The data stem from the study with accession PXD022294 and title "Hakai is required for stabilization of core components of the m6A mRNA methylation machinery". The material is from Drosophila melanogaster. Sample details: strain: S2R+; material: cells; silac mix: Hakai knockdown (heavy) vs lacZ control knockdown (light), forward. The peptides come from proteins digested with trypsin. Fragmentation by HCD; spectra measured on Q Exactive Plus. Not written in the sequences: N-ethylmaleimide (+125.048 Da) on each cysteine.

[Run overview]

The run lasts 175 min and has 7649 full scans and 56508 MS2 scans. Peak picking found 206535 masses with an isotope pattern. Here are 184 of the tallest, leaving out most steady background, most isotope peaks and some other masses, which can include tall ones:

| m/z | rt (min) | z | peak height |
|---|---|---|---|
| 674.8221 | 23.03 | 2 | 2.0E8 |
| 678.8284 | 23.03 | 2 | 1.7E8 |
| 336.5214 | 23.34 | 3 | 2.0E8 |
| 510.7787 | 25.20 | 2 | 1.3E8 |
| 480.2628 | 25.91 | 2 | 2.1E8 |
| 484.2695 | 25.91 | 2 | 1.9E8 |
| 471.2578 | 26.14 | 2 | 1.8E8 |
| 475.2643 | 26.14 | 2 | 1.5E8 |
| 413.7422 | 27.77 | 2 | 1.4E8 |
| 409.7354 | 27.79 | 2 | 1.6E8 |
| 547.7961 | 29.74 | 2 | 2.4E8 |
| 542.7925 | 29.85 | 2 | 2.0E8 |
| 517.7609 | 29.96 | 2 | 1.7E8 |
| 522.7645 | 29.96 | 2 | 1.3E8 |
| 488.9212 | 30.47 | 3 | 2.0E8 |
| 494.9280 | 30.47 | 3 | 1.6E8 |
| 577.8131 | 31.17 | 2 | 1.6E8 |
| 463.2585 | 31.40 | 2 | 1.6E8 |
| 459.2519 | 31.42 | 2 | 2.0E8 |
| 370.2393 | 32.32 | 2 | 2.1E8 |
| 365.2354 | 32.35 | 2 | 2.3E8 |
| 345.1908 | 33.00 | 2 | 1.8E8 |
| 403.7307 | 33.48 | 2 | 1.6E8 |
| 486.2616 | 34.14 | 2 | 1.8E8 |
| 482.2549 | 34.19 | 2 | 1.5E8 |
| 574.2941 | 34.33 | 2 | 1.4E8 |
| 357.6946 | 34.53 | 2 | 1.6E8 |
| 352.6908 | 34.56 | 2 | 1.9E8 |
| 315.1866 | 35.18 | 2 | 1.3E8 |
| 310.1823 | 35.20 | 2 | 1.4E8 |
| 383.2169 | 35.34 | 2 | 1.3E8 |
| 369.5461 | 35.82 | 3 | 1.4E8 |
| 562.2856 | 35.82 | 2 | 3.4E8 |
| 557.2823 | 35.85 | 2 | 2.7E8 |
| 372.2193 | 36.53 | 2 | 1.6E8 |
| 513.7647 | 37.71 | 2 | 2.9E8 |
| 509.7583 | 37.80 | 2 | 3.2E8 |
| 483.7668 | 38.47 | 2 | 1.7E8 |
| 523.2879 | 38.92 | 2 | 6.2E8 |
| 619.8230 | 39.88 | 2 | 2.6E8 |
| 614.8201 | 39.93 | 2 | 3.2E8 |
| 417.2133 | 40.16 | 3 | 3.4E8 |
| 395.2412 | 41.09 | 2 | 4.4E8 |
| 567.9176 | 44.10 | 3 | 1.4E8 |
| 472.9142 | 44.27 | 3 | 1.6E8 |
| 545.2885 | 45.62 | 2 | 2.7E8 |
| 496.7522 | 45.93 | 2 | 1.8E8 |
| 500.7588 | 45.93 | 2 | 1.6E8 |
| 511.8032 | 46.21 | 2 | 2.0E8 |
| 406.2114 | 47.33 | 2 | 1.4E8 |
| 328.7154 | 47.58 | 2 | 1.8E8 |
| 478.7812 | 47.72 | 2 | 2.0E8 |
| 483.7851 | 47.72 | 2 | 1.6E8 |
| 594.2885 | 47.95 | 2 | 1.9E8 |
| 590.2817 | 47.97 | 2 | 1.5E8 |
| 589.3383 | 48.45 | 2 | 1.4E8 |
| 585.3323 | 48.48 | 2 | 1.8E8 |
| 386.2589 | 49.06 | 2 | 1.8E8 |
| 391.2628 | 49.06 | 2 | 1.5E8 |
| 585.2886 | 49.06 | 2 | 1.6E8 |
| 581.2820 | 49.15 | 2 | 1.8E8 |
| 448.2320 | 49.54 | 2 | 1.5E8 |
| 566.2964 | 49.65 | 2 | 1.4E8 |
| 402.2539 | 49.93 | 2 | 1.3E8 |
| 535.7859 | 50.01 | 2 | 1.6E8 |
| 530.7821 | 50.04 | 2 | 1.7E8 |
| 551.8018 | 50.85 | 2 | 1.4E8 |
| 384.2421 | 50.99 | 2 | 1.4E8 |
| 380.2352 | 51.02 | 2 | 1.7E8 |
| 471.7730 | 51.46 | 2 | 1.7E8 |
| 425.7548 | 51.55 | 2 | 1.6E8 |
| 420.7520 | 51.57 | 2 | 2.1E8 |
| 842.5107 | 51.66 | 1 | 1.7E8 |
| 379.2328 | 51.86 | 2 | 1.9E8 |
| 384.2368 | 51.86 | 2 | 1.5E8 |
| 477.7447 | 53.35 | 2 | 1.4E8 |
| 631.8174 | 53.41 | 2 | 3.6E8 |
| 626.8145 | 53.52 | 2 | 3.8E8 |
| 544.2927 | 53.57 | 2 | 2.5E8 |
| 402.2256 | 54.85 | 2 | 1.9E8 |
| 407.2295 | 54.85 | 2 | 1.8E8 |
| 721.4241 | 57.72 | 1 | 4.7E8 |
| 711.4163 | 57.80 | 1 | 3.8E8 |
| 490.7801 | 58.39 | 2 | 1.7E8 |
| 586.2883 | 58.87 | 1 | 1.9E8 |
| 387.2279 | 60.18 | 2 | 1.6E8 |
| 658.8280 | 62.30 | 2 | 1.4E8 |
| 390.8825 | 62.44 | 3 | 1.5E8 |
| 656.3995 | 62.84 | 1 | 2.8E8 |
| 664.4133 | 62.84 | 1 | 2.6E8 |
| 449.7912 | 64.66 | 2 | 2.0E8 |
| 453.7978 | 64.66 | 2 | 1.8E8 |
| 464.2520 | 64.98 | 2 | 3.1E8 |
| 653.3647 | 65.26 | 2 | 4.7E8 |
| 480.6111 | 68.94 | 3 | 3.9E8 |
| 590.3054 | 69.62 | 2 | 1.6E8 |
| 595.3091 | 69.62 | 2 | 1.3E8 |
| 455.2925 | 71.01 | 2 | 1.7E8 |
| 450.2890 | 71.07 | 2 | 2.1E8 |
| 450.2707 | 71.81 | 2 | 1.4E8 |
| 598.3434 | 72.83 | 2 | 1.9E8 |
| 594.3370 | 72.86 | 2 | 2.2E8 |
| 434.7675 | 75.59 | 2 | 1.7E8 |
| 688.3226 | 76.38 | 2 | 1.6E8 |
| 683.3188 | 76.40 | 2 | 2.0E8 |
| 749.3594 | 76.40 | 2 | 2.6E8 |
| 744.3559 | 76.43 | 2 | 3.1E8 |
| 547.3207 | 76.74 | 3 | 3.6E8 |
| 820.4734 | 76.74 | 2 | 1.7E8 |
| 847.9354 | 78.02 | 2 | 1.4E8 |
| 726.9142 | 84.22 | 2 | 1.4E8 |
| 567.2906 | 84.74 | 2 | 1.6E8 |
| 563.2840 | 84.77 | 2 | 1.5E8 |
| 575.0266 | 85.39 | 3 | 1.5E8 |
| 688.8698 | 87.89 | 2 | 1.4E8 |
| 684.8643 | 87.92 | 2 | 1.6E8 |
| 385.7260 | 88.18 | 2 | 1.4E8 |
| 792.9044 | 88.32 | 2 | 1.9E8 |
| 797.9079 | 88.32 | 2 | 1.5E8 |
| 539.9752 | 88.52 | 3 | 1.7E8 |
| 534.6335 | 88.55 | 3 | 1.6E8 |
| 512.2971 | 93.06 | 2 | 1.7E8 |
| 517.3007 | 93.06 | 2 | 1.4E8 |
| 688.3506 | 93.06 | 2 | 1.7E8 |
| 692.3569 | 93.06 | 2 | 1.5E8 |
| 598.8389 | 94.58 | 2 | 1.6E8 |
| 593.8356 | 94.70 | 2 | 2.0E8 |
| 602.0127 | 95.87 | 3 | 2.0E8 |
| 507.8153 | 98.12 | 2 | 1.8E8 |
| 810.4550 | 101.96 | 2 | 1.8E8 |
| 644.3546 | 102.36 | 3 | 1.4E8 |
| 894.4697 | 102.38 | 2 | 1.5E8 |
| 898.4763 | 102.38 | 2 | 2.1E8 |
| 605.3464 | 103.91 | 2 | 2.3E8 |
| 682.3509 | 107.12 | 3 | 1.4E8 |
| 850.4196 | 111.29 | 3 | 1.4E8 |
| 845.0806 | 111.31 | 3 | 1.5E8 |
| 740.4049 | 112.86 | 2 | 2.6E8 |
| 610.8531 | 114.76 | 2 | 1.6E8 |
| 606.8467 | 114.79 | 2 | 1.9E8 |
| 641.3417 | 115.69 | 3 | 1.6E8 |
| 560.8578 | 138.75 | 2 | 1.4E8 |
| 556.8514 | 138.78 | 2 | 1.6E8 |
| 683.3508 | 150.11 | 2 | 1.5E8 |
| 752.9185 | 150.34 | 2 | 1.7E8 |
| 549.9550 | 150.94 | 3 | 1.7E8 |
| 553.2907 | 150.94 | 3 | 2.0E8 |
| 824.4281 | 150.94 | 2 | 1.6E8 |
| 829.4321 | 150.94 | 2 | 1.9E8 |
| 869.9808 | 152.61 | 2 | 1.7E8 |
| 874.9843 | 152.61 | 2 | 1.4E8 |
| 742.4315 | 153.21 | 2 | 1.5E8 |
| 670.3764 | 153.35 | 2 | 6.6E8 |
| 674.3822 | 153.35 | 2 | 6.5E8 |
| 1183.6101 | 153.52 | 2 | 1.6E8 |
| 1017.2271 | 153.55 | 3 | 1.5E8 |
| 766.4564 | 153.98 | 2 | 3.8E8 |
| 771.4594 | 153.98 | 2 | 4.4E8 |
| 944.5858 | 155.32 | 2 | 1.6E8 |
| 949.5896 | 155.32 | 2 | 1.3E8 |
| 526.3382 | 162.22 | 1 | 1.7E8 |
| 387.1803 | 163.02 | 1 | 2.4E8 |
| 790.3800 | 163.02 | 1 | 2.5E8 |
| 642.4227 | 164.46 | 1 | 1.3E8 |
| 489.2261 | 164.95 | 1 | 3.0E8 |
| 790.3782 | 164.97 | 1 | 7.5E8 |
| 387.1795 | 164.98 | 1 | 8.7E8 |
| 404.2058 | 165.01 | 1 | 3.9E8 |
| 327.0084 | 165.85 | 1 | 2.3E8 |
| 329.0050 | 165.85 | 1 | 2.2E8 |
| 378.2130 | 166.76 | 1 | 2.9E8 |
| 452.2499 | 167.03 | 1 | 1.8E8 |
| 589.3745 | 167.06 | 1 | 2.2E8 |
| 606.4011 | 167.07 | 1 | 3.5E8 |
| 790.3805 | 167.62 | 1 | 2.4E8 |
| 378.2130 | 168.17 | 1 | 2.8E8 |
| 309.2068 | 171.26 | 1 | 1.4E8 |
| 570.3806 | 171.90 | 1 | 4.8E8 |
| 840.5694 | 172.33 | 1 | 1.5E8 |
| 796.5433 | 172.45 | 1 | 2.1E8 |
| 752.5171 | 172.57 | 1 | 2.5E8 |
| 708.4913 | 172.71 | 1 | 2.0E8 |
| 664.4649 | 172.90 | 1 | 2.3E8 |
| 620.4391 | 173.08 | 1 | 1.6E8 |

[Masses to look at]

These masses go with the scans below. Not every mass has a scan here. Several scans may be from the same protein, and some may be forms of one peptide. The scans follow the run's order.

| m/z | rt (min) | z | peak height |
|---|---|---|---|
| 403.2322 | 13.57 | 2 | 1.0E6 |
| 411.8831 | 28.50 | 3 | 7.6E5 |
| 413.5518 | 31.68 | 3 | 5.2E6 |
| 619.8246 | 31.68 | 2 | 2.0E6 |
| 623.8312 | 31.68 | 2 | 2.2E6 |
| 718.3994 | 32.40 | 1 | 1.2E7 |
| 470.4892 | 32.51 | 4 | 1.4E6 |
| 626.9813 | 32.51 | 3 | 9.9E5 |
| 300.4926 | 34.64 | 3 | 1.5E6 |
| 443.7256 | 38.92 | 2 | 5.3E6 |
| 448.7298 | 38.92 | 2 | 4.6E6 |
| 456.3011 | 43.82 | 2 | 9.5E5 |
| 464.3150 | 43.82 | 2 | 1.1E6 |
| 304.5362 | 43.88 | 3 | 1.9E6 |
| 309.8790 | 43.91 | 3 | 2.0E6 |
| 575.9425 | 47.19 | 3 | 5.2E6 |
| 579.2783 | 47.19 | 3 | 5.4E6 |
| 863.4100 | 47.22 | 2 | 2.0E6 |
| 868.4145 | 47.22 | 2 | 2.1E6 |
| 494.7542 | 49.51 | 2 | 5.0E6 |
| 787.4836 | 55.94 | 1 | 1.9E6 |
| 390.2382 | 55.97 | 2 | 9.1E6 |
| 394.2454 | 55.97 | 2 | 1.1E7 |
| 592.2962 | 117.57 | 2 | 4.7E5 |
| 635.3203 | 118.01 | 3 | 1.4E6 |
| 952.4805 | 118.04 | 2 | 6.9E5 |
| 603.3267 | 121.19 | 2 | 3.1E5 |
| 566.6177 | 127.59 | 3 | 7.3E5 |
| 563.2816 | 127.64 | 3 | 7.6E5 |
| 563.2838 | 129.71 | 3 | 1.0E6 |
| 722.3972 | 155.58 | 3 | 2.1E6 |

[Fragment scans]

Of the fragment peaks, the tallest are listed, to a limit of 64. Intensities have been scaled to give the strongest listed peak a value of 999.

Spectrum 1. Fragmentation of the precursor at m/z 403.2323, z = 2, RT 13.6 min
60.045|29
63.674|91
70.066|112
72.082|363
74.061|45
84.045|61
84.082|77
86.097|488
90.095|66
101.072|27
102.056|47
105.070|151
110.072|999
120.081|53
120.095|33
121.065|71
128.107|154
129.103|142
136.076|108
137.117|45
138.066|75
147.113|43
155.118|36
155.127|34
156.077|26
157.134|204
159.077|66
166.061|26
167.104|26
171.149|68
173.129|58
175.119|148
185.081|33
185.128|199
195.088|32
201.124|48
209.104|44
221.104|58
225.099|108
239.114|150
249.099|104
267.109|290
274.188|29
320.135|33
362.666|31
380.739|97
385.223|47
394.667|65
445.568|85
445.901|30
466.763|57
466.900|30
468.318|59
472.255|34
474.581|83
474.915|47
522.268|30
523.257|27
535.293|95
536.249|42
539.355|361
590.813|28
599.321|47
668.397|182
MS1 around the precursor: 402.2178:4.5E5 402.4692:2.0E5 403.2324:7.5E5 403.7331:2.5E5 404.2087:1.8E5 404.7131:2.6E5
Call: HEAALVR[Label:13C(6)15N(4)]
Confidence: very high
Competing matches: none found
Source protein: U3 small nucleolar RNA-associated protein 15 homolog (EG:25E8.3, O46069)
Assigned peaks: 110.07 is H immonium; 86.10 is L/I immonium; 72.08 is V immonium; 539.36 is y5+; 267.11 is b2+; 185.13 is y1+; 668.40 is y6+; 239.11 is a2+; 249.10 is b2-H2O+; 84.05 is E-H2O immonium; 468.32 is y4+; 102.06 is E immonium; 320.14 is b3-H2O+; 522.27 is b5+

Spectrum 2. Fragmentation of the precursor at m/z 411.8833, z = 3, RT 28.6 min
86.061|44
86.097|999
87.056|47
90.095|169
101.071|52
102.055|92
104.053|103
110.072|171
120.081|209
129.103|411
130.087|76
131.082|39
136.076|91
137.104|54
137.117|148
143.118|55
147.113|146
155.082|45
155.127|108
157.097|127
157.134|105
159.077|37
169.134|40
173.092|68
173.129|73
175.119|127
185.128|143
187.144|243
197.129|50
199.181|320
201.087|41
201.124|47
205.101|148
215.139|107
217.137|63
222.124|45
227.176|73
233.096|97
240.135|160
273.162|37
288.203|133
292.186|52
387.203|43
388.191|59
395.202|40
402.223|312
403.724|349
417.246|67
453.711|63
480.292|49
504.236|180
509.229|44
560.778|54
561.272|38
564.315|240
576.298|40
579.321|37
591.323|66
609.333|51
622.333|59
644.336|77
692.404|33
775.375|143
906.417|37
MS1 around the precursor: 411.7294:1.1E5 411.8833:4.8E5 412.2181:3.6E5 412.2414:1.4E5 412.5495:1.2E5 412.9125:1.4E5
Call: LLTMMSQHHK[Label:13C(6)15N(2)]
Confidence: high
Competing matches: none found
Source protein: U3 small nucleolar RNA-associated protein 15 homolog (EG:25E8.3, O46069)
Assigned peaks: 86.10 is L/I immonium; 199.18 is a2+; 504.24 is y8++; 110.07 is H immonium; 137.12 is y1-H2O+; 775.38 is y6+; 155.13 is y1+; 104.05 is M immonium; 644.34 is y5+; 227.18 is b2+; 453.71 is y7++; 388.19 is y6++; 560.78 is y9++; 292.19 is y2+; 101.07 is Q immonium; 906.42 is y7+

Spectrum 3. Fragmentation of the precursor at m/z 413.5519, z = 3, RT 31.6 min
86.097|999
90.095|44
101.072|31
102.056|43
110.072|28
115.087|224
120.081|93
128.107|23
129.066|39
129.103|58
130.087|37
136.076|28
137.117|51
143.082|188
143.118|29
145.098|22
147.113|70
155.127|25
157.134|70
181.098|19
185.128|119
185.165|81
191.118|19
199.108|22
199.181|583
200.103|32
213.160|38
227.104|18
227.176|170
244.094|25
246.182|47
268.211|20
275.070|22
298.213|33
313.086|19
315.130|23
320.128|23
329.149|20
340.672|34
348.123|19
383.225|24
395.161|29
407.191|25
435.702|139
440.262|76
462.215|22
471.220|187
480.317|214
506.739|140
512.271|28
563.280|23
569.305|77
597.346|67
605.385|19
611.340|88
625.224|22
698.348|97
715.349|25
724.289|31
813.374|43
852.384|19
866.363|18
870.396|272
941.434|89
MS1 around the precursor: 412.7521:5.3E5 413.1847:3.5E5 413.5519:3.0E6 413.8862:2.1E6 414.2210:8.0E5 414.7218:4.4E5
Call: LLAAGDEEGHVK
Confidence: very high
Competing matches: none found
Source protein: U3 small nucleolar RNA-associated protein 15 homolog (EG:25E8.3, O46069)
Assigned peaks: 86.10 is L/I immonium; 199.18 is a2+; 870.40 is y8+; 115.09 is int(AA-CO); 143.08 is int(AA); 471.22 is y9++; 227.18 is b2+; 506.74 is y10++; 435.70 is y8++; 185.13 is int(LA); 698.35 is y6+; 941.43 is y9+; 569.31 is y5+; 440.26 is y4+; 157.13 is int(LA-CO); 147.11 is y1+; 129.10 is y1-H2O+; 246.18 is y2+; 813.37 is y7+; 102.06 is E immonium; 129.07 is int(AG); 130.09 is y1-NH3+; 340.67 is y6-H2O++; 298.21 is b3+; 200.10 is int(AAG); 101.07 is int(AG-CO); 110.07 is H immonium; 244.09 is int(AGD); 407.19 is y7++; 315.13 is int(AAGD); 563.28 is y11++; 462.22 is y9-H2O++; 852.38 is y8-H2O+

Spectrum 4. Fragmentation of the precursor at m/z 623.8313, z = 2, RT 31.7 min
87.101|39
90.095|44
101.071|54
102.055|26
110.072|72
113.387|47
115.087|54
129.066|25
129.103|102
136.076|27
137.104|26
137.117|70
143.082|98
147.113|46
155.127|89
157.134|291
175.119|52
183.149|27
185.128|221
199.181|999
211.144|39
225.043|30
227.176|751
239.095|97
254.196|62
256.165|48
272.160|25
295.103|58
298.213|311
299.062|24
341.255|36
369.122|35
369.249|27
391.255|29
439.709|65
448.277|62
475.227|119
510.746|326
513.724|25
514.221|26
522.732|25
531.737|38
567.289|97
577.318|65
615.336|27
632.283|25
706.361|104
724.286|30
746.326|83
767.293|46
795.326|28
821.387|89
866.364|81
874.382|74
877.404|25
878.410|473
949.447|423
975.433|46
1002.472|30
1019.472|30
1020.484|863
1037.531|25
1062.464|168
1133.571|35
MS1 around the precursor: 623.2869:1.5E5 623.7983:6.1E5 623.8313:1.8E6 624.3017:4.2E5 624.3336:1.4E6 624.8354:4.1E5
Relative to scan 3, the neutral mass is about 8.01 Da heavier. The peaks in common include that scan's b2+ and b3+. Shifted by that mass: scan 3's y1+ to 155.13, y2+ to 254.20, y4+ to 448.28, y5+ to 577.32, y6+ to 706.36.
Call: LLAAGDEEGHVK[Label:13C(6)15N(2)]
Confidence: very high
Competing matches: none found
Source protein: U3 small nucleolar RNA-associated protein 15 homolog (EG:25E8.3, O46069)
Assigned peaks: 199.18 is a2+; 1020.48 is y10+; 227.18 is b2+; 878.41 is y8+; 949.45 is y9+; 510.75 is y10++; 298.21 is b3+; 157.13 is int(LA-CO); 185.13 is int(LA); 475.23 is y9++; 706.36 is y6+; 143.08 is int(AA); 567.29 is y11++; 155.13 is y1+; 821.39 is y7+; 110.07 is H immonium; 137.12 is y1-H2O+; 577.32 is y5+; 439.71 is y8++; 448.28 is y4+; 254.20 is y2+; 115.09 is int(AA-CO); 101.07 is int(AG-CO); 256.17 is int(LAA); 341.26 is a4+; 1133.57 is y11+; 1002.47 is y10-H2O+; 391.26 is y3+; 369.25 is b4+; 102.06 is E immonium; 129.07 is int(AG)

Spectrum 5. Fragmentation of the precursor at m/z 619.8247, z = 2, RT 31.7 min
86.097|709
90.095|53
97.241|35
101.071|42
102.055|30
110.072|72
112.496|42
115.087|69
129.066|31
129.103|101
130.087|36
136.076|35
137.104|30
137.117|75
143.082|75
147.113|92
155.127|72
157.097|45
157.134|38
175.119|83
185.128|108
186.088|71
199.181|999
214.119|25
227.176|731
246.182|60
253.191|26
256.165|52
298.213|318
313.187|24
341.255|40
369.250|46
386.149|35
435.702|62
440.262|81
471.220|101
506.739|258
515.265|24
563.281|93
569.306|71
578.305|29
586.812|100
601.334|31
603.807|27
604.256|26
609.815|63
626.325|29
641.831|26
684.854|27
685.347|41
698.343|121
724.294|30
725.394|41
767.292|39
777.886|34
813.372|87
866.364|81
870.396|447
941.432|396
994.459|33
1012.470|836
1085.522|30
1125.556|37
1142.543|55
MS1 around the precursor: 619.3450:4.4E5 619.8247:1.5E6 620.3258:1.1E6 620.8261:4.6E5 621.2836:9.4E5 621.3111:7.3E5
Same neutral mass as scan 3, at another charge and at about the same time. Recurring here: scan 3's y6+, y7+, y8+, y8++, y9+, y9++, y10++ and y11++.
Call: LLAAGDEEGHVK
Confidence: very high
Competing matches: none found
Source protein: U3 small nucleolar RNA-associated protein 15 homolog (EG:25E8.3, O46069)
Assigned peaks: 199.18 is a2+; 1012.47 is y10+; 227.18 is b2+; 86.10 is L/I immonium; 870.40 is y8+; 941.43 is y9+; 298.21 is b3+; 506.74 is y10++; 698.34 is y6+; 185.13 is int(LA); 129.10 is y1-H2O+; 471.22 is y9++; 563.28 is y11++; 147.11 is y1+; 813.37 is y7+; 440.26 is y4+; 143.08 is int(AA); 110.07 is H immonium; 569.31 is y5+; 115.09 is int(AA-CO); 435.70 is y8++; 246.18 is y2+; 256.17 is int(LAA); 369.25 is b4+; 101.07 is int(AG-CO); 341.26 is a4+; 157.13 is int(LA-CO); 1125.56 is y11+; 130.09 is y1-NH3+; 994.46 is y10-H2O+; 129.07 is int(AG); 102.06 is E immonium; 313.19 is int(LAAG)

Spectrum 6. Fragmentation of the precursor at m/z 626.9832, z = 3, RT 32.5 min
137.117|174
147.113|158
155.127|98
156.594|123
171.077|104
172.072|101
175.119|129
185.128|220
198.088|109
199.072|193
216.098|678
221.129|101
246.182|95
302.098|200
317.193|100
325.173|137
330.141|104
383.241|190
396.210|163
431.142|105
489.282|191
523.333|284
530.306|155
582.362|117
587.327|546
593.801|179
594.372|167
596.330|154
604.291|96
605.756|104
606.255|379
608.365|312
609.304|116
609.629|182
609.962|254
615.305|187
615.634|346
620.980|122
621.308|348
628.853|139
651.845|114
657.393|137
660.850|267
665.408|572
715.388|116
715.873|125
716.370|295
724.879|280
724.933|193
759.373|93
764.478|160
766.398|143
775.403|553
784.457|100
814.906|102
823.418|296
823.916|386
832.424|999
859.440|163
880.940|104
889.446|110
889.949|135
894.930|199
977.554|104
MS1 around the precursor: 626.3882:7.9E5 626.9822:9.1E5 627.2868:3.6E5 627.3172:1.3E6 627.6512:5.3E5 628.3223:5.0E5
Call: TNNTQEVDHTIKDHVK
Confidence: very high
Competing matches: none found
Source protein: U3 small nucleolar RNA-associated protein 15 homolog (EG:25E8.3, O46069)
Assigned peaks: 832.42 is y14++; 216.10 is b2+; 775.40 is y13++; 587.33 is y10-H2O++; 823.92 is y14-NH3++; 621.31 is parent-NH3+++; 823.42 is y14-H2O++; 716.37 is y12-NH3++; 724.88 is y12++; 660.85 is y11++; 199.07 is b2-NH3+; 489.28 is y8++; 383.24 is y3+; 147.11 is y1+; 596.33 is y10++; 766.40 is y13-H2O++; 889.95 is y15++ isotope; 715.87 is y12-H2O++; 620.98 is parent-H2O+++; 651.85 is y11-H2O++; 889.45 is y15++; 198.09 is b2-H2O+; 330.14 is b3+; 880.94 is y15-NH3++; 977.55 is y8+; 246.18 is y2+

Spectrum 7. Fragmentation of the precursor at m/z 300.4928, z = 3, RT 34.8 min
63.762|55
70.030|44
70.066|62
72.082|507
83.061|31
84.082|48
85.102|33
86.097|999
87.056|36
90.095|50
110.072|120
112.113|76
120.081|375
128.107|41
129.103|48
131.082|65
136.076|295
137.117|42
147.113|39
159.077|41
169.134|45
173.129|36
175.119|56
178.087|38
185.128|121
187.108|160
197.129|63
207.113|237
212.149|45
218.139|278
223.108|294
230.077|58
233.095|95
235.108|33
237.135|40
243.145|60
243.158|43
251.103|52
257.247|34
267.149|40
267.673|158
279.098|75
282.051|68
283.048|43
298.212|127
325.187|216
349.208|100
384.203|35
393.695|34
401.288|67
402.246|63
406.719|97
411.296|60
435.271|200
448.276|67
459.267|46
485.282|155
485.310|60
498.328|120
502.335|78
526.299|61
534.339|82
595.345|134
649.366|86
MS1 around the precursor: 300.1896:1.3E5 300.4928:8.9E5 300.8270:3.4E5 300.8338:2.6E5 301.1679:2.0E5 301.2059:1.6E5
Call: SYDVHLR[Label:13C(6)15N(4)]
Confidence: very high
Competing matches: none found
Source protein: U3 small nucleolar RNA-associated protein 15 homolog (EG:25E8.3, O46069)
Assigned peaks: 86.10 is L/I immonium; 72.08 is V immonium; 136.08 is Y immonium; 223.11 is a2+; 218.14 is y3++; 325.19 is y5++; 435.27 is y3+; 267.67 is y4++; 298.21 is y2+; 185.13 is y1+; 110.07 is H immonium; 406.72 is y6++; 233.10 is b2-H2O+; 649.37 is y5+; 534.34 is y4+; 279.10 is int(YD); 251.10 is b2+; 237.14 is int(VH)

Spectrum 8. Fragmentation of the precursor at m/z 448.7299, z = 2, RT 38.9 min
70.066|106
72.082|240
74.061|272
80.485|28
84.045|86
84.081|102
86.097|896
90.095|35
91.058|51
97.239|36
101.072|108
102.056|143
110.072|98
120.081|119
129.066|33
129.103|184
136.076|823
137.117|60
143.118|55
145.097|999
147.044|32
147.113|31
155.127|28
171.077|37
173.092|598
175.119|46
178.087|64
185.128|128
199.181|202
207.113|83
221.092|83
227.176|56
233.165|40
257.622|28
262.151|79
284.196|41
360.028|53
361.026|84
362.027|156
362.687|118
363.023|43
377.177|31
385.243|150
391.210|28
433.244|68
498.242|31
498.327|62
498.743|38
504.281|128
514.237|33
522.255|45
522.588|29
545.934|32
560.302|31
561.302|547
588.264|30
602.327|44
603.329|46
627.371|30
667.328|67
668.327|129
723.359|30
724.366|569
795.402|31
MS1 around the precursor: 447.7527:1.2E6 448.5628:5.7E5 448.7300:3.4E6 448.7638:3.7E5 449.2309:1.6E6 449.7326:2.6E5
Call: TAYGATFR[Label:13C(6)15N(4)]
Confidence: very high
Competing matches: none found
Source protein: U3 small nucleolar RNA-associated protein 15 homolog (EG:25E8.3, O46069)
Assigned peaks: 145.10 is a2+; 136.08 is Y immonium; 173.09 is b2+; 724.37 is y6+; 561.30 is y5+; 74.06 is a1+; 185.13 is y1+; 504.28 is y4+; 120.08 is F immonium; 362.69 is y6++; 101.07 is int(GA-CO); 221.09 is int(YG); 433.24 is y3+; 129.07 is int(GA); 795.40 is y7+

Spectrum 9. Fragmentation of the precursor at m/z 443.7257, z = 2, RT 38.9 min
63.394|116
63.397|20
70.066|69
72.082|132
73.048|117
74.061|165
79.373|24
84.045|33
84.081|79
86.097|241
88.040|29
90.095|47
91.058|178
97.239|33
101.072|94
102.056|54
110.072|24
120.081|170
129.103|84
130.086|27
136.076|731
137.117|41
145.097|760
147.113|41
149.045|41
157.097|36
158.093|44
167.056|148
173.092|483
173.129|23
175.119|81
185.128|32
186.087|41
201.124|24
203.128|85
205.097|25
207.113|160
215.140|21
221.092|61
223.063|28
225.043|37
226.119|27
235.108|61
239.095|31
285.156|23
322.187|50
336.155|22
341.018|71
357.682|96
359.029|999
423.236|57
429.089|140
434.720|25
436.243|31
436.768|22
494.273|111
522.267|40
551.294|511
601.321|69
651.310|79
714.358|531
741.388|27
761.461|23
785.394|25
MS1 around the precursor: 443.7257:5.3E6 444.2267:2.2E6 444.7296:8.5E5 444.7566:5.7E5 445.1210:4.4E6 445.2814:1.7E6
Relative to scan 8, this peptide measures about 10.01 Da lighter. The peaks in common include that scan's b2+. Moved by the same mass: that scan's y1+ to 175.12, y3+ to 423.24, y4+ to 494.27, y5+ to 551.29, y6+ to 714.36.
Call: TAYGATFR
Confidence: very high
Competing matches: none found
Source protein: U3 small nucleolar RNA-associated protein 15 homolog (EG:25E8.3, O46069)
Assigned peaks: 145.10 is a2+; 136.08 is Y immonium; 714.36 is y6+; 551.29 is y5+; 173.09 is b2+; 120.08 is F immonium; 74.06 is a1+; 207.11 is int(AY-CO); 494.27 is y4+; 357.68 is y6++; 175.12 is y1+; 221.09 is int(YG); 235.11 is int(AY); 423.24 is y3+; 322.19 is y2+; 158.09 is y1-NH3+; 785.39 is y7+; 434.72 is parent-H2O++; 336.16 is b3+

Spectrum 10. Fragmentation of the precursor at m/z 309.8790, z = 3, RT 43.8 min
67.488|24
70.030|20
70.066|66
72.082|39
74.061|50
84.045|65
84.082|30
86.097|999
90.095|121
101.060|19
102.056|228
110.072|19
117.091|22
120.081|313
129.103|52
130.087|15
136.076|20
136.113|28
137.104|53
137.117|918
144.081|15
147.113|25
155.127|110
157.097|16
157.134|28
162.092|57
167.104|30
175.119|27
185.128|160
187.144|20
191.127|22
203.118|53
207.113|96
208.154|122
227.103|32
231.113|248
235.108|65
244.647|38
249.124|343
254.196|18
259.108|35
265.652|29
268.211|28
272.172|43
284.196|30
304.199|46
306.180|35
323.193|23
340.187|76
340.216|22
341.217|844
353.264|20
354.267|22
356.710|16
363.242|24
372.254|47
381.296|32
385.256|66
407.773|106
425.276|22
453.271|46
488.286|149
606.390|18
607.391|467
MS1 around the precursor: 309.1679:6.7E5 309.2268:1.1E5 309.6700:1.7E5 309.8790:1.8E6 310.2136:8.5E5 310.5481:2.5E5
Call: LAK[Label:13C(6)15N(2)]PELLK[Label:13C(6)15N(2)]
Confidence: very high
Competing matches: none found
Source protein: U3 small nucleolar RNA-associated protein 15 homolog (EG:25E8.3, O46069)
Assigned peaks: 86.10 is L/I immonium; 137.12 is y1-H2O+; 607.39 is y5+; 102.06 is E immonium; 185.13 is b2+; 155.13 is y1+; 407.77 is y7++; 340.19 is int(PEL); 70.07 is P immonium; 84.05 is E-H2O immonium; 372.25 is y6++; 304.20 is y5++; 453.27 is int(PELL); 381.30 is y3+; 157.13 is a2+; 268.21 is y2+

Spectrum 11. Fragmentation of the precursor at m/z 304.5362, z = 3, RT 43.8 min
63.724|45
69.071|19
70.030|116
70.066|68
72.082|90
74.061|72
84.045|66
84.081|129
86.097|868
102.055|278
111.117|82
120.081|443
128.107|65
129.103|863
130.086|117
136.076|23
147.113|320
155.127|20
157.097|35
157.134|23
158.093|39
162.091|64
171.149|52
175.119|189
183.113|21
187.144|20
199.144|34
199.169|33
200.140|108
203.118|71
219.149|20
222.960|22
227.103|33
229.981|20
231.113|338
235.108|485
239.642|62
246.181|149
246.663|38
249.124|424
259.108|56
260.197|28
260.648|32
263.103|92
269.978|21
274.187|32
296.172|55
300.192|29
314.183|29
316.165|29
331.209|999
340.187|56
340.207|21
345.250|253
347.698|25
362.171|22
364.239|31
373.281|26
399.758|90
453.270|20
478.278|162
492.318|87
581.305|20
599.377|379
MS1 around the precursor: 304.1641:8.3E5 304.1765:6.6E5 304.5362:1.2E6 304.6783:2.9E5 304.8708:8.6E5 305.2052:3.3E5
Call: LAKPELLK
Confidence: very high
Competing matches: none found
Source protein: U3 small nucleolar RNA-associated protein 15 homolog (EG:25E8.3, O46069)
Assigned peaks: 86.10 is L/I immonium; 129.10 is y1-H2O+; 599.38 is y5+; 147.11 is y1+; 102.06 is E immonium; 84.08 is K-NH3 immonium; 130.09 is y1-NH3+; 399.76 is y7++; 74.06 is y1++; 70.07 is P immonium; 84.05 is E-H2O immonium; 340.19 is int(PEL); 364.24 is y6++; 300.19 is y5++; 260.20 is y2+; 373.28 is y3+; 157.13 is a2+; 187.14 is y3++; 453.27 is int(PELL)

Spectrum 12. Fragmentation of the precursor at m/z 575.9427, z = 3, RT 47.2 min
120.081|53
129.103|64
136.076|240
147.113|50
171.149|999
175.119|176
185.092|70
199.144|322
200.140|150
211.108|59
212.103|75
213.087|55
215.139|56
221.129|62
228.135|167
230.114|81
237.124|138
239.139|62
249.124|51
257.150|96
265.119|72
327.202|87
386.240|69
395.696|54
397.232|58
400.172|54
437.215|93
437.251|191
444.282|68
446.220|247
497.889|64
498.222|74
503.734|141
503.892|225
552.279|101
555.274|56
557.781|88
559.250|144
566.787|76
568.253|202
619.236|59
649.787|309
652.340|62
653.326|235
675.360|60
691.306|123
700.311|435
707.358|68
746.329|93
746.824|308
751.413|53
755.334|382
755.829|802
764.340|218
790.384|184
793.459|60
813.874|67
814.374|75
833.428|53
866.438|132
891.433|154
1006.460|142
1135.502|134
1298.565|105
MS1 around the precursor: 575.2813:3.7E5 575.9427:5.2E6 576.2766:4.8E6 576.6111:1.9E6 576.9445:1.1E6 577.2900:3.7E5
Call: VVQTYEDTHTDYVR
Confidence: very high
Competing matches: none found
Source protein: U3 small nucleolar RNA-associated protein 15 homolog (EG:25E8.3, O46069)
Assigned peaks: 171.15 is a2+; 755.83 is y12-NH3++; 700.31 is y11++; 755.33 is y12-H2O++; 199.14 is b2+; 649.79 is y10++; 446.22 is y7++; 136.08 is Y immonium; 653.33 is y5+; 764.34 is y12++; 568.25 is y9++; 437.25 is y3+; 790.38 is y6+; 175.12 is y1+; 228.14 is int(VQ); 891.43 is y7+; 200.14 is int(VQ-CO); 559.25 is y9-H2O++; 1006.46 is y8+; 503.73 is y8++; 237.12 is int(TY-CO); 1135.50 is y9+; 691.31 is y11-H2O++; 1298.57 is y10+; 552.28 is y4+; 437.22 is y7-H2O++; 327.20 is b3+; 230.11 is int(QT); 212.10 is int(QT-H2O); 814.37 is y13++ isotope; 265.12 is int(TY); 813.87 is y13++; 395.70 is y6++

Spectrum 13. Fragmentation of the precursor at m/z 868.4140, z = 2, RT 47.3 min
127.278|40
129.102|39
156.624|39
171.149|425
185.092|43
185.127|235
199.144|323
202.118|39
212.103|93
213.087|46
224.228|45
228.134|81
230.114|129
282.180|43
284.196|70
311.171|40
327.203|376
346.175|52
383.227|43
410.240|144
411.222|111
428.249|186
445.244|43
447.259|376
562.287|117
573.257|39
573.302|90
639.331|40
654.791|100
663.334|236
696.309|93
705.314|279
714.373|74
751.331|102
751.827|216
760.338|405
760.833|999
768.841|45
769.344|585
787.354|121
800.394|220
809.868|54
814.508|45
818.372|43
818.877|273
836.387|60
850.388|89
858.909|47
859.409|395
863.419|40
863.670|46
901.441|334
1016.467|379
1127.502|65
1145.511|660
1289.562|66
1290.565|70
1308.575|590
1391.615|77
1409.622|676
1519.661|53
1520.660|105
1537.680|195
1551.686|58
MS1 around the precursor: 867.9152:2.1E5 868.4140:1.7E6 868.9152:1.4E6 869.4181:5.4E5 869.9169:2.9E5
Against scan 12, this peptide measures about 10.01 Da heavier. The peaks in common include scan 12's b2+ and b3+. Moved by the same mass: scan 12's y1+ to 185.13, y3+ to 447.26, y4+ to 562.29, y5+ to 663.33, y6+ to 800.39.
Call: VVQTYEDTHTDYVR[Label:13C(6)15N(4)]
Confidence: very high
Competing matches: none found
Source protein: U3 small nucleolar RNA-associated protein 15 homolog (EG:25E8.3, O46069)
Assigned peaks: 760.83 is y12-NH3++; 1409.62 is y11+; 1145.51 is y9+; 1308.58 is y10+; 769.34 is y12++; 171.15 is a2+; 760.34 is y12-H2O++; 859.41 is parent-H2O++; 1016.47 is y8+; 327.20 is b3+; 447.26 is y3+; 901.44 is y7+; 199.14 is b2+; 705.31 is y11++; 818.88 is y13++; 663.33 is y5+; 185.13 is y1+; 800.39 is y6+; 1537.68 is y12+; 428.25 is b4+; 410.24 is b4-H2O+; 230.11 is int(QT); 562.29 is y4+; 411.22 is b4-NH3+; 1520.66 is y12-NH3+; 654.79 is y10++; 212.10 is int(QT-H2O); 696.31 is y11-H2O++; 573.30 is b5-H2O+; 228.13 is int(VQ); 1391.62 is y11-H2O+; 1290.57 is y10-H2O+; 284.20 is y2+; 1289.56 is b11+; 1127.50 is y9-H2O+; 1551.69 is b13+; 809.87 is y13-H2O++; 1519.66 is y12-H2O+; 573.26 is y9++; 202.12 is int(QT-CO)

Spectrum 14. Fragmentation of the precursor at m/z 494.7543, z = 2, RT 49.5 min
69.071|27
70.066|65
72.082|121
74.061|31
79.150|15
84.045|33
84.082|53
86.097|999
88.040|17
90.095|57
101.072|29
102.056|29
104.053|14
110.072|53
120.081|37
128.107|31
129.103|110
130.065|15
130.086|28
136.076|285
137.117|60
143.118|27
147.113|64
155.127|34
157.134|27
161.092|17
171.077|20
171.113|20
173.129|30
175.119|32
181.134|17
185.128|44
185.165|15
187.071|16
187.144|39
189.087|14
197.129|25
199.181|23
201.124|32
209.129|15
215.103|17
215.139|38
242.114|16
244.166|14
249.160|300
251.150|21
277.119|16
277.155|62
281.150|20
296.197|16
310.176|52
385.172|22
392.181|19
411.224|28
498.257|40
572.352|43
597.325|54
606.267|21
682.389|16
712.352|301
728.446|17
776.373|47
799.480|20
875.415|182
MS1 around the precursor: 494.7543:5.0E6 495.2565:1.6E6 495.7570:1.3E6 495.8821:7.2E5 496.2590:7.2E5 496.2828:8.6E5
Call: IYDVSTYK
Confidence: very high
Competing matches: none found
Source protein: U3 small nucleolar RNA-associated protein 15 homolog (EG:25E8.3, O46069)
Assigned peaks: 86.10 is L/I immonium; 712.35 is y6+; 249.16 is a2+; 136.08 is Y immonium; 875.42 is y7+; 72.08 is V immonium; 129.10 is y1-H2O+; 147.11 is y1+; 277.16 is b2+; 597.33 is y5+; 84.08 is K-NH3 immonium; 310.18 is y2+; 498.26 is y4+; 74.06 is T immonium; 411.22 is y3+; 130.09 is y1-NH3+; 171.08 is int(ST-H2O); 392.18 is b3+; 88.04 is D immonium; 215.10 is int(DV); 161.09 is int(ST-CO); 189.09 is int(ST)

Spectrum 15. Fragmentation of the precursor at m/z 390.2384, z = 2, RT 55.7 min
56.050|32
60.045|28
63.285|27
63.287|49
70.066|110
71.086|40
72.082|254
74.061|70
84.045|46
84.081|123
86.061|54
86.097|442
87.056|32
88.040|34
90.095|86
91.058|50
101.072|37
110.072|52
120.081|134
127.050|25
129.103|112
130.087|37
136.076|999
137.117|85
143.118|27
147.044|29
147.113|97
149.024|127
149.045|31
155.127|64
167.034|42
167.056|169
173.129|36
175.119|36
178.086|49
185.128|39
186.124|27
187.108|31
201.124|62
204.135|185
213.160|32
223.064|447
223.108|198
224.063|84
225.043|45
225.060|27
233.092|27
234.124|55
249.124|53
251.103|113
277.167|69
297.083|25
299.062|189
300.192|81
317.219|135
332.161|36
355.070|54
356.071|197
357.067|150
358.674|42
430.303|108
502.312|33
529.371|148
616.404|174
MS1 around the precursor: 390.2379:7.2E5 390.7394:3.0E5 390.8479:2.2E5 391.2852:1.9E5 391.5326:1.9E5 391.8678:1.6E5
Call: VSYLLGK
Confidence: moderate
Competing matches: none found
Source protein: sphingosine kinase (Sk1, Q9VYY8), if the peptide is right
Assigned peaks: 136.08 is Y immonium; 86.10 is L/I immonium; 72.08 is V immonium; 204.14 is y2+; 317.22 is y3+; 84.08 is K-NH3 immonium; 129.10 is y1-H2O+; 430.30 is y4+; 147.11 is y1+; 300.19 is y3-NH3+; 130.09 is y1-NH3+; 332.16 is b3-H2O+; 187.11 is b2+; 60.05 is S immonium; 186.12 is y2-H2O+

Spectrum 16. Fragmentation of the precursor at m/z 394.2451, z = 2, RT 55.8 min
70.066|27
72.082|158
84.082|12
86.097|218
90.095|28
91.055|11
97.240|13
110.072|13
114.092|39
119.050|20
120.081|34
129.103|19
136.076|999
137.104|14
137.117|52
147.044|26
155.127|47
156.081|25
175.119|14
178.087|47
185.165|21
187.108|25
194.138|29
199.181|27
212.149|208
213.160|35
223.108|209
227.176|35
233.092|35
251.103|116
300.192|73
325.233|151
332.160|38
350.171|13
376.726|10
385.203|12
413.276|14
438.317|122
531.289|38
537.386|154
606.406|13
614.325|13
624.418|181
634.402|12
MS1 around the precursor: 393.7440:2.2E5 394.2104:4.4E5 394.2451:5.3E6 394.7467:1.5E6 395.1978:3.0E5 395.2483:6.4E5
Call: VSYLLGK[Label:13C(6)15N(2)]
Confidence: very high
Competing matches: none found
Source protein: sphingosine kinase (Sk1, Q9VYY8)
Assigned peaks: 136.08 is Y immonium; 86.10 is L/I immonium; 223.11 is int(SY-CO); 212.15 is y2+; 72.08 is V immonium; 325.23 is y3+; 438.32 is y4+; 251.10 is int(SY); 137.12 is y1-H2O+; 155.13 is y1+; 332.16 is b3-H2O+; 227.18 is int(LL); 233.09 is int(SY-H2O); 194.14 is y2-H2O+; 199.18 is int(LL-CO); 187.11 is b2+; 350.17 is b3+

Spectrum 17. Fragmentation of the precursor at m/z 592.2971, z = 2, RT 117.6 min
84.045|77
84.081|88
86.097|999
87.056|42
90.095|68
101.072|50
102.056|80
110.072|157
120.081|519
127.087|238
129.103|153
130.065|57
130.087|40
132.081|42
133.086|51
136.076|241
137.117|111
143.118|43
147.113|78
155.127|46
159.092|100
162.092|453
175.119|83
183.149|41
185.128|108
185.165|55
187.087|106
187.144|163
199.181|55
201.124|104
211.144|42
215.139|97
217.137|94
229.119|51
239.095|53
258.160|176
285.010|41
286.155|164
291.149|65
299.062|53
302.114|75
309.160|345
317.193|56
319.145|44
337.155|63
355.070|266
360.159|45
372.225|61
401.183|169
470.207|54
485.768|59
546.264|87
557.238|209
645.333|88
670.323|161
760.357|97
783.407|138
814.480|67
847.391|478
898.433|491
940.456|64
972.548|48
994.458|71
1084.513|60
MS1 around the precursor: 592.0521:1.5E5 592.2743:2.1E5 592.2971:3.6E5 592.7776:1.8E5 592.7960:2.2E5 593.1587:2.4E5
Call: VWDLISGCR[Label:13C(6)15N(4)]
Confidence: very high
Competing matches: none found
Source protein: U3 small nucleolar RNA-associated protein 15 homolog (EG:25E8.3, O46069)
Assigned peaks: 86.10 is L/I immonium; 898.43 is y7+; 557.24 is y4+; 258.16 is a2+; 401.18 is b3+; 286.16 is b2+; 670.32 is y5+; 783.41 is y6+; 185.13 is y1+; 159.09 is W immonium; 1084.51 is y8+; 470.21 is y3+

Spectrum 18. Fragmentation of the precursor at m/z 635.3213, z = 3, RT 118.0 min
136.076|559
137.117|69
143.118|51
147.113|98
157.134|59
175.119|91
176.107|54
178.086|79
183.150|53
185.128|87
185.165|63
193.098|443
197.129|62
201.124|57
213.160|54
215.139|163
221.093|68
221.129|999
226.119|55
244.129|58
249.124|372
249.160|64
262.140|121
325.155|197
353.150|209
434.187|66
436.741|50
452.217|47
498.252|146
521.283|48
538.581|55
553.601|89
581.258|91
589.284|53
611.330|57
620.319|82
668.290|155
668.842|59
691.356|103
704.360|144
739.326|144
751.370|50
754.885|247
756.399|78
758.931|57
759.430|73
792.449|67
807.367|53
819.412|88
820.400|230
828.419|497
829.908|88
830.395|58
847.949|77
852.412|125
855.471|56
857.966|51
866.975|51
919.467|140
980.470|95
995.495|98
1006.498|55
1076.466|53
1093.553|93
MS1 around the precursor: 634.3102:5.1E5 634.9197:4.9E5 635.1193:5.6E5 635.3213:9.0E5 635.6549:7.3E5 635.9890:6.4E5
Call: TFFTADKLQLASFGDDK
Confidence: very high
Competing matches: none found
Source protein: U3 small nucleolar RNA-associated protein 15 homolog (EG:25E8.3, O46069)
Assigned peaks: 221.13 is a2+; 828.42 is y15++; 249.12 is b2+; 754.89 is y14++; 668.29 is y6+; 704.36 is y13++; 739.33 is y7+; 852.41 is y8+; 262.14 is y2+; 147.11 is y1+; 980.47 is y9+; 1093.55 is y10+; 581.26 is y5+; 819.41 is y15-H2O++; 185.13 is int(LA); 434.19 is y4+; 157.13 is int(LA-CO); 668.84 is y12++; 244.13 is y2-H2O+; 611.33 is y11++

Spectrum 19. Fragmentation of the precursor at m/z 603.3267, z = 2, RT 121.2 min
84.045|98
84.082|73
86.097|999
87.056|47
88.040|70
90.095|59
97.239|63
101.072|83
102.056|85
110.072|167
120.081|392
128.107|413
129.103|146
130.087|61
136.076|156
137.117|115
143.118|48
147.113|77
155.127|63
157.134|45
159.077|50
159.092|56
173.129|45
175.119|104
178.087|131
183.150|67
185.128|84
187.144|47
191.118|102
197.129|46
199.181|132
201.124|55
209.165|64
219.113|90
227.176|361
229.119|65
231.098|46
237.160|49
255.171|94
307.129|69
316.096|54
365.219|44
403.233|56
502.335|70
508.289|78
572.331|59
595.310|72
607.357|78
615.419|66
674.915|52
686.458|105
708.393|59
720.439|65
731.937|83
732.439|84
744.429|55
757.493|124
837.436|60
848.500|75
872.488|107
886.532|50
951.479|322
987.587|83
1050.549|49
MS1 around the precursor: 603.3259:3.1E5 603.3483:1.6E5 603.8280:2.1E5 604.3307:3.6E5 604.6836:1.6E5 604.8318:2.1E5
Call: SLSSSDILDLR
Confidence: low
Competing matches: none found
Source protein: Bent, isoform F (bt, D1YSG0), if the peptide is right
Assigned peaks: 86.10 is L/I immonium; 175.12 is y1+; 88.04 is D immonium; 403.23 is y3+; 201.12 is b2+; 744.43 is y6+; 173.13 is a2+

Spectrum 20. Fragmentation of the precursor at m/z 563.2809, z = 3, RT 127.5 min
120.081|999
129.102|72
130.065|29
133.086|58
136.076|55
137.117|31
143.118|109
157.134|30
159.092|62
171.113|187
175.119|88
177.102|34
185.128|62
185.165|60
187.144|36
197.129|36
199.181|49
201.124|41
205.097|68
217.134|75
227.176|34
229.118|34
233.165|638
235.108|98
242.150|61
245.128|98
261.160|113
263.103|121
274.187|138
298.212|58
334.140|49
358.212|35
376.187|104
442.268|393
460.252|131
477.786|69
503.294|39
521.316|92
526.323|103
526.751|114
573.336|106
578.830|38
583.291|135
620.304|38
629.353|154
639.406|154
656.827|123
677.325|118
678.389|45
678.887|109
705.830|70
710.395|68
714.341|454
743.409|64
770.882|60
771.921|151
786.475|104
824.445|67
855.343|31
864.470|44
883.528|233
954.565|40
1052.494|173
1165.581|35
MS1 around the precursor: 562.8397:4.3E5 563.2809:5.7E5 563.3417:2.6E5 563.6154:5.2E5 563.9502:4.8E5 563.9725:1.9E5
Call: FIDFICNHLGEVR
Confidence: very high
Competing matches: none found
Source protein: U3 small nucleolar RNA-associated protein 15 homolog (EG:25E8.3, O46069)
Assigned peaks: 120.08 is F immonium; 233.17 is a2+; 714.34 is y11++; 171.11 is int(LG); 1052.49 is y8+; 274.19 is y2+; 583.29 is y9++; 460.25 is y4+; 656.83 is y10++; 263.10 is int(DF); 526.75 is y8++; 261.16 is b2+; 143.12 is int(LG-CO); 573.34 is y5+; 376.19 is b3+; 235.11 is int(DF-CO); 175.12 is y1+; 705.83 is y11-NH3++; 710.40 is y6+; 824.45 is y7+; 770.88 is y12++; 201.12 is int(ID-CO); 1165.58 is y9+; 229.12 is int(ID)

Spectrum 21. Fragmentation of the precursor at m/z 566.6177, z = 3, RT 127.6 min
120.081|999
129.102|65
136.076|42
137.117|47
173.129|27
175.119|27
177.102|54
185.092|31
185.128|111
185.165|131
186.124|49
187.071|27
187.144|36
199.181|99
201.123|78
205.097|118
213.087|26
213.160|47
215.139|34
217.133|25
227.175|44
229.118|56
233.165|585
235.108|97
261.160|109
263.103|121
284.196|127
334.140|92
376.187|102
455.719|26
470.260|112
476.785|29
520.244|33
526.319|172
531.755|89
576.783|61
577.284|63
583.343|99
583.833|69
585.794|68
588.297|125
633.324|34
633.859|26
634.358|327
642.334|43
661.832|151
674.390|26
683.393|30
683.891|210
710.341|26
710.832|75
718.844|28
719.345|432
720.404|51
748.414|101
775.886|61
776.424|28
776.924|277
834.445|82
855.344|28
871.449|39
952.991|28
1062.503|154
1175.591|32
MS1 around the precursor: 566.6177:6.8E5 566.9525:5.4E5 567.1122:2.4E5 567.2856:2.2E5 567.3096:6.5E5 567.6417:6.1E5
Compared with scan 20, this peptide measures about 10.01 Da heavier. The peaks in common include scan 20's b2+ and b3+. Moved by the same mass: that scan's y1+ to 185.13, y2+ to 284.20, y4+ to 470.26, y5+ to 583.34, y6+ to 720.40.
Call: FIDFICNHLGEVR[Label:13C(6)15N(4)]
Confidence: very high
Competing matches: none found
Source protein: U3 small nucleolar RNA-associated protein 15 homolog (EG:25E8.3, O46069)
Assigned peaks: 120.08 is F immonium; 233.17 is a2+; 719.35 is y11++; 1062.50 is y8+; 661.83 is y10++; 284.20 is y2+; 588.30 is y9++; 263.10 is int(DF); 470.26 is y4+; 185.13 is y1+; 261.16 is b2+; 376.19 is b3+; 583.34 is y5+; 235.11 is int(DF-CO); 531.76 is y8++; 834.45 is y7+; 201.12 is int(ID-CO); 710.83 is y11-NH3++; 775.89 is y12++; 229.12 is int(ID); 720.40 is y6+; 1175.59 is y9+; 187.07 is int(GE); 710.34 is y11-H2O++

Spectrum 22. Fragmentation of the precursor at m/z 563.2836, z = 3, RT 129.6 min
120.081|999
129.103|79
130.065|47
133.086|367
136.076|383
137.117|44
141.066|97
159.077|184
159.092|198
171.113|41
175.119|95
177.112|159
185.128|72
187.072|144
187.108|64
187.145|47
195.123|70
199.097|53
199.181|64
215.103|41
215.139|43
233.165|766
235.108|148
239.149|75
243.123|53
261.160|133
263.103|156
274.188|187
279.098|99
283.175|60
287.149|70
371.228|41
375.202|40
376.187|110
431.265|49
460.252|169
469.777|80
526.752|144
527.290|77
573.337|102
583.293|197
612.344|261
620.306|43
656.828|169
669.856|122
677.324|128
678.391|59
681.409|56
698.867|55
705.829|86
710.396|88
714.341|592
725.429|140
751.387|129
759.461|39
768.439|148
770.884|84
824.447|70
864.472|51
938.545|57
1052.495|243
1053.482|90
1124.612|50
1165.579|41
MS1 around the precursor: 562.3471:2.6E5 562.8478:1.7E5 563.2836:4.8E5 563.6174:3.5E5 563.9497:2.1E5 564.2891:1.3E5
Same precursor as scan 20, but 2 min later. Shared peaks include scan 20's y6+, y8+, y8++, y9+, y9++, y10++, y11++ and y12++.
Call: FIDFICNHLGEVR
Confidence: very high
Competing matches: none found
Source protein: U3 small nucleolar RNA-associated protein 15 homolog (EG:25E8.3, O46069)
Assigned peaks: 120.08 is F immonium; 233.17 is a2+; 714.34 is y11++; 1052.50 is y8+; 583.29 is y9++; 274.19 is y2+; 159.08 is int(GE-CO); 460.25 is y4+; 656.83 is y10++; 263.10 is int(DF); 235.11 is int(DF-CO); 526.75 is y8++; 187.07 is int(GE); 261.16 is b2+; 376.19 is b3+; 573.34 is y5+; 175.12 is y1+; 710.40 is y6+; 705.83 is y11-NH3++; 770.88 is y12++; 1165.58 is y9+; 171.11 is int(LG)

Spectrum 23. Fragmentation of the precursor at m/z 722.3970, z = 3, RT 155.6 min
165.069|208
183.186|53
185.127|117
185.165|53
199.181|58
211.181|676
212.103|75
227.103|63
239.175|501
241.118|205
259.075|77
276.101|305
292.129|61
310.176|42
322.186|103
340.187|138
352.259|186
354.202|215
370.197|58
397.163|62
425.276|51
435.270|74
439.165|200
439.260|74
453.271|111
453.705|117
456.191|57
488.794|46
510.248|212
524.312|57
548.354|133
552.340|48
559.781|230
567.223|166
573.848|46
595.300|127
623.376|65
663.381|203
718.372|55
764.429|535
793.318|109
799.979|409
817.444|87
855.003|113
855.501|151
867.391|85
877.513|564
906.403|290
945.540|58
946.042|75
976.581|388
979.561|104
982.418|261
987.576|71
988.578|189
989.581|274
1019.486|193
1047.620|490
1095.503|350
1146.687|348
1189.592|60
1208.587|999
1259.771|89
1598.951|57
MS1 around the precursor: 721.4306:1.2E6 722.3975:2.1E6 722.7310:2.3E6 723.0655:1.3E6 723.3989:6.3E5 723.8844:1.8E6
Call: M[Oxidation]QYQPELIVAVITDLLHR[Label:13C(6)15N(4)]
Confidence: very high
Competing matches: none found
Source protein: U3 small nucleolar RNA-associated protein 15 homolog (EG:25E8.3, O46069)
Assigned peaks: 877.51 is y7+; 764.43 is y6+; 1047.62 is y9+; 799.98 is y14++; 976.58 is y8+; 1146.69 is y10+; 276.10 is b2+; 906.40 is b7+; 663.38 is y5+; 439.17 is b3+; 1019.49 is b8+; 567.22 is b4+; 855.50 is y15-NH3++; 340.19 is int(PEL); 548.35 is y4+; 185.13 is y1+; 855.00 is y15-H2O++; 453.27 is int(PELI); 793.32 is b6+; 322.19 is y2+; 1259.77 is y11+; 259.08 is b2-NH3+; 212.10 is b2-CH4SO+; 946.04 is y16++ isotope; 439.26 is y7++; 435.27 is y3+; 623.38 is int(PELIVA); 227.10 is int(PE); 292.13 is int(QY); 1189.59 is b10+; 945.54 is y16++; 1598.95 is y14+; 524.31 is y9++; 552.34 is int(PELIV); 573.85 is y10++; 488.79 is y8++

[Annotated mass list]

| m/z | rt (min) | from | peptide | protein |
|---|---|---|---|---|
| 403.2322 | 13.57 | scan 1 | HEAALVR[Label:13C(6)15N(4)] | EG:25E8.3 |
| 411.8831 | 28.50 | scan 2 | LLTMMSQHHK[Label:13C(6)15N(2)] | EG:25E8.3 |
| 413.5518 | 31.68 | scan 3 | LLAAGDEEGHVK | EG:25E8.3 |
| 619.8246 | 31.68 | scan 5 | LLAAGDEEGHVK | EG:25E8.3 |
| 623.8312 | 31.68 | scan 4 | LLAAGDEEGHVK[Label:13C(6)15N(2)] | EG:25E8.3 |
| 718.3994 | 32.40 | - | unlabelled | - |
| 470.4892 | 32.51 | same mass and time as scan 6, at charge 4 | TNNTQEVDHTIKDHVK | EG:25E8.3 |
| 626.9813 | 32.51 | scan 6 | TNNTQEVDHTIKDHVK | EG:25E8.3 |
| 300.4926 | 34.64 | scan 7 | SYDVHLR[Label:13C(6)15N(4)] | EG:25E8.3 |
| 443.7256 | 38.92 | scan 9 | TAYGATFR | EG:25E8.3 |
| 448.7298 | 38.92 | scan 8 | TAYGATFR[Label:13C(6)15N(4)] | EG:25E8.3 |
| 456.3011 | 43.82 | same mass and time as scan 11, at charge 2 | LAKPELLK | EG:25E8.3 |
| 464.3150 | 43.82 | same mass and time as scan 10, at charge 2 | LAK[Label:13C(6)15N(2)]PELLK[Label:13C(6)15N(2)] | EG:25E8.3 |
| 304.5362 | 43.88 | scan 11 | LAKPELLK | EG:25E8.3 |
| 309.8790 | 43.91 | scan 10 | LAK[Label:13C(6)15N(2)]PELLK[Label:13C(6)15N(2)] | EG:25E8.3 |
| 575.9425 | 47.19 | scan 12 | VVQTYEDTHTDYVR | EG:25E8.3 |
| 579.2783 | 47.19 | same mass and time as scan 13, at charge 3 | VVQTYEDTHTDYVR[Label:13C(6)15N(4)] | EG:25E8.3 |
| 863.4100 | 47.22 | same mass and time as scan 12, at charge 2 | VVQTYEDTHTDYVR | EG:25E8.3 |
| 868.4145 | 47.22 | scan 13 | VVQTYEDTHTDYVR[Label:13C(6)15N(4)] | EG:25E8.3 |
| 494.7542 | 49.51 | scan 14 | IYDVSTYK | EG:25E8.3 |
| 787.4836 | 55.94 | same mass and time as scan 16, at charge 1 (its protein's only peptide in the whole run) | VSYLLGK[Label:13C(6)15N(2)] | Sk1 (rests on one peptide) |
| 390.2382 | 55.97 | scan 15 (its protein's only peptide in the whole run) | VSYLLGK (uncertain) | Sk1, if the peptide is right (rests on one peptide) |
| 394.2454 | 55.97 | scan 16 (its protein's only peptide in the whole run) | VSYLLGK[Label:13C(6)15N(2)] | Sk1 (rests on one peptide) |
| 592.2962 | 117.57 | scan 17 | VWDLISGCR[Label:13C(6)15N(4)] | EG:25E8.3 |
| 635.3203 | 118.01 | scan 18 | TFFTADKLQLASFGDDK | EG:25E8.3 |
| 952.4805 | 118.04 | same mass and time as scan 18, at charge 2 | TFFTADKLQLASFGDDK | EG:25E8.3 |
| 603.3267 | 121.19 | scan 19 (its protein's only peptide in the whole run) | SLSSSDILDLR (only a guess) | Bent, isoform F (D1YSG0), if the peptide is right (rests on one peptide) |
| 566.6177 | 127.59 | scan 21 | FIDFICNHLGEVR[Label:13C(6)15N(4)] | EG:25E8.3 |
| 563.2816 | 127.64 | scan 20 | FIDFICNHLGEVR | EG:25E8.3 |
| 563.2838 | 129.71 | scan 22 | FIDFICNHLGEVR | EG:25E8.3 |
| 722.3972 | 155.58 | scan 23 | M[Oxidation]QYQPELIVAVITDLLHR[Label:13C(6)15N(4)] | EG:25E8.3 |

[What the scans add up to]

- Scans 1, 2, 3, 4, 5, 6, 7, 8, 9, 10, 11, 12, 13, 14, 17, 18, 20, 21, 22 and 23: 13 peptides of U3 small nucleolar RNA-associated protein 15 homolog (EG:25E8.3, O46069). These scans cover residues 30-37, 83-90, 95-106, 129-145, 157-170, 234-252, 277-284, 348-363, 369-375, 392-409 and 420-439 of its 535 residues.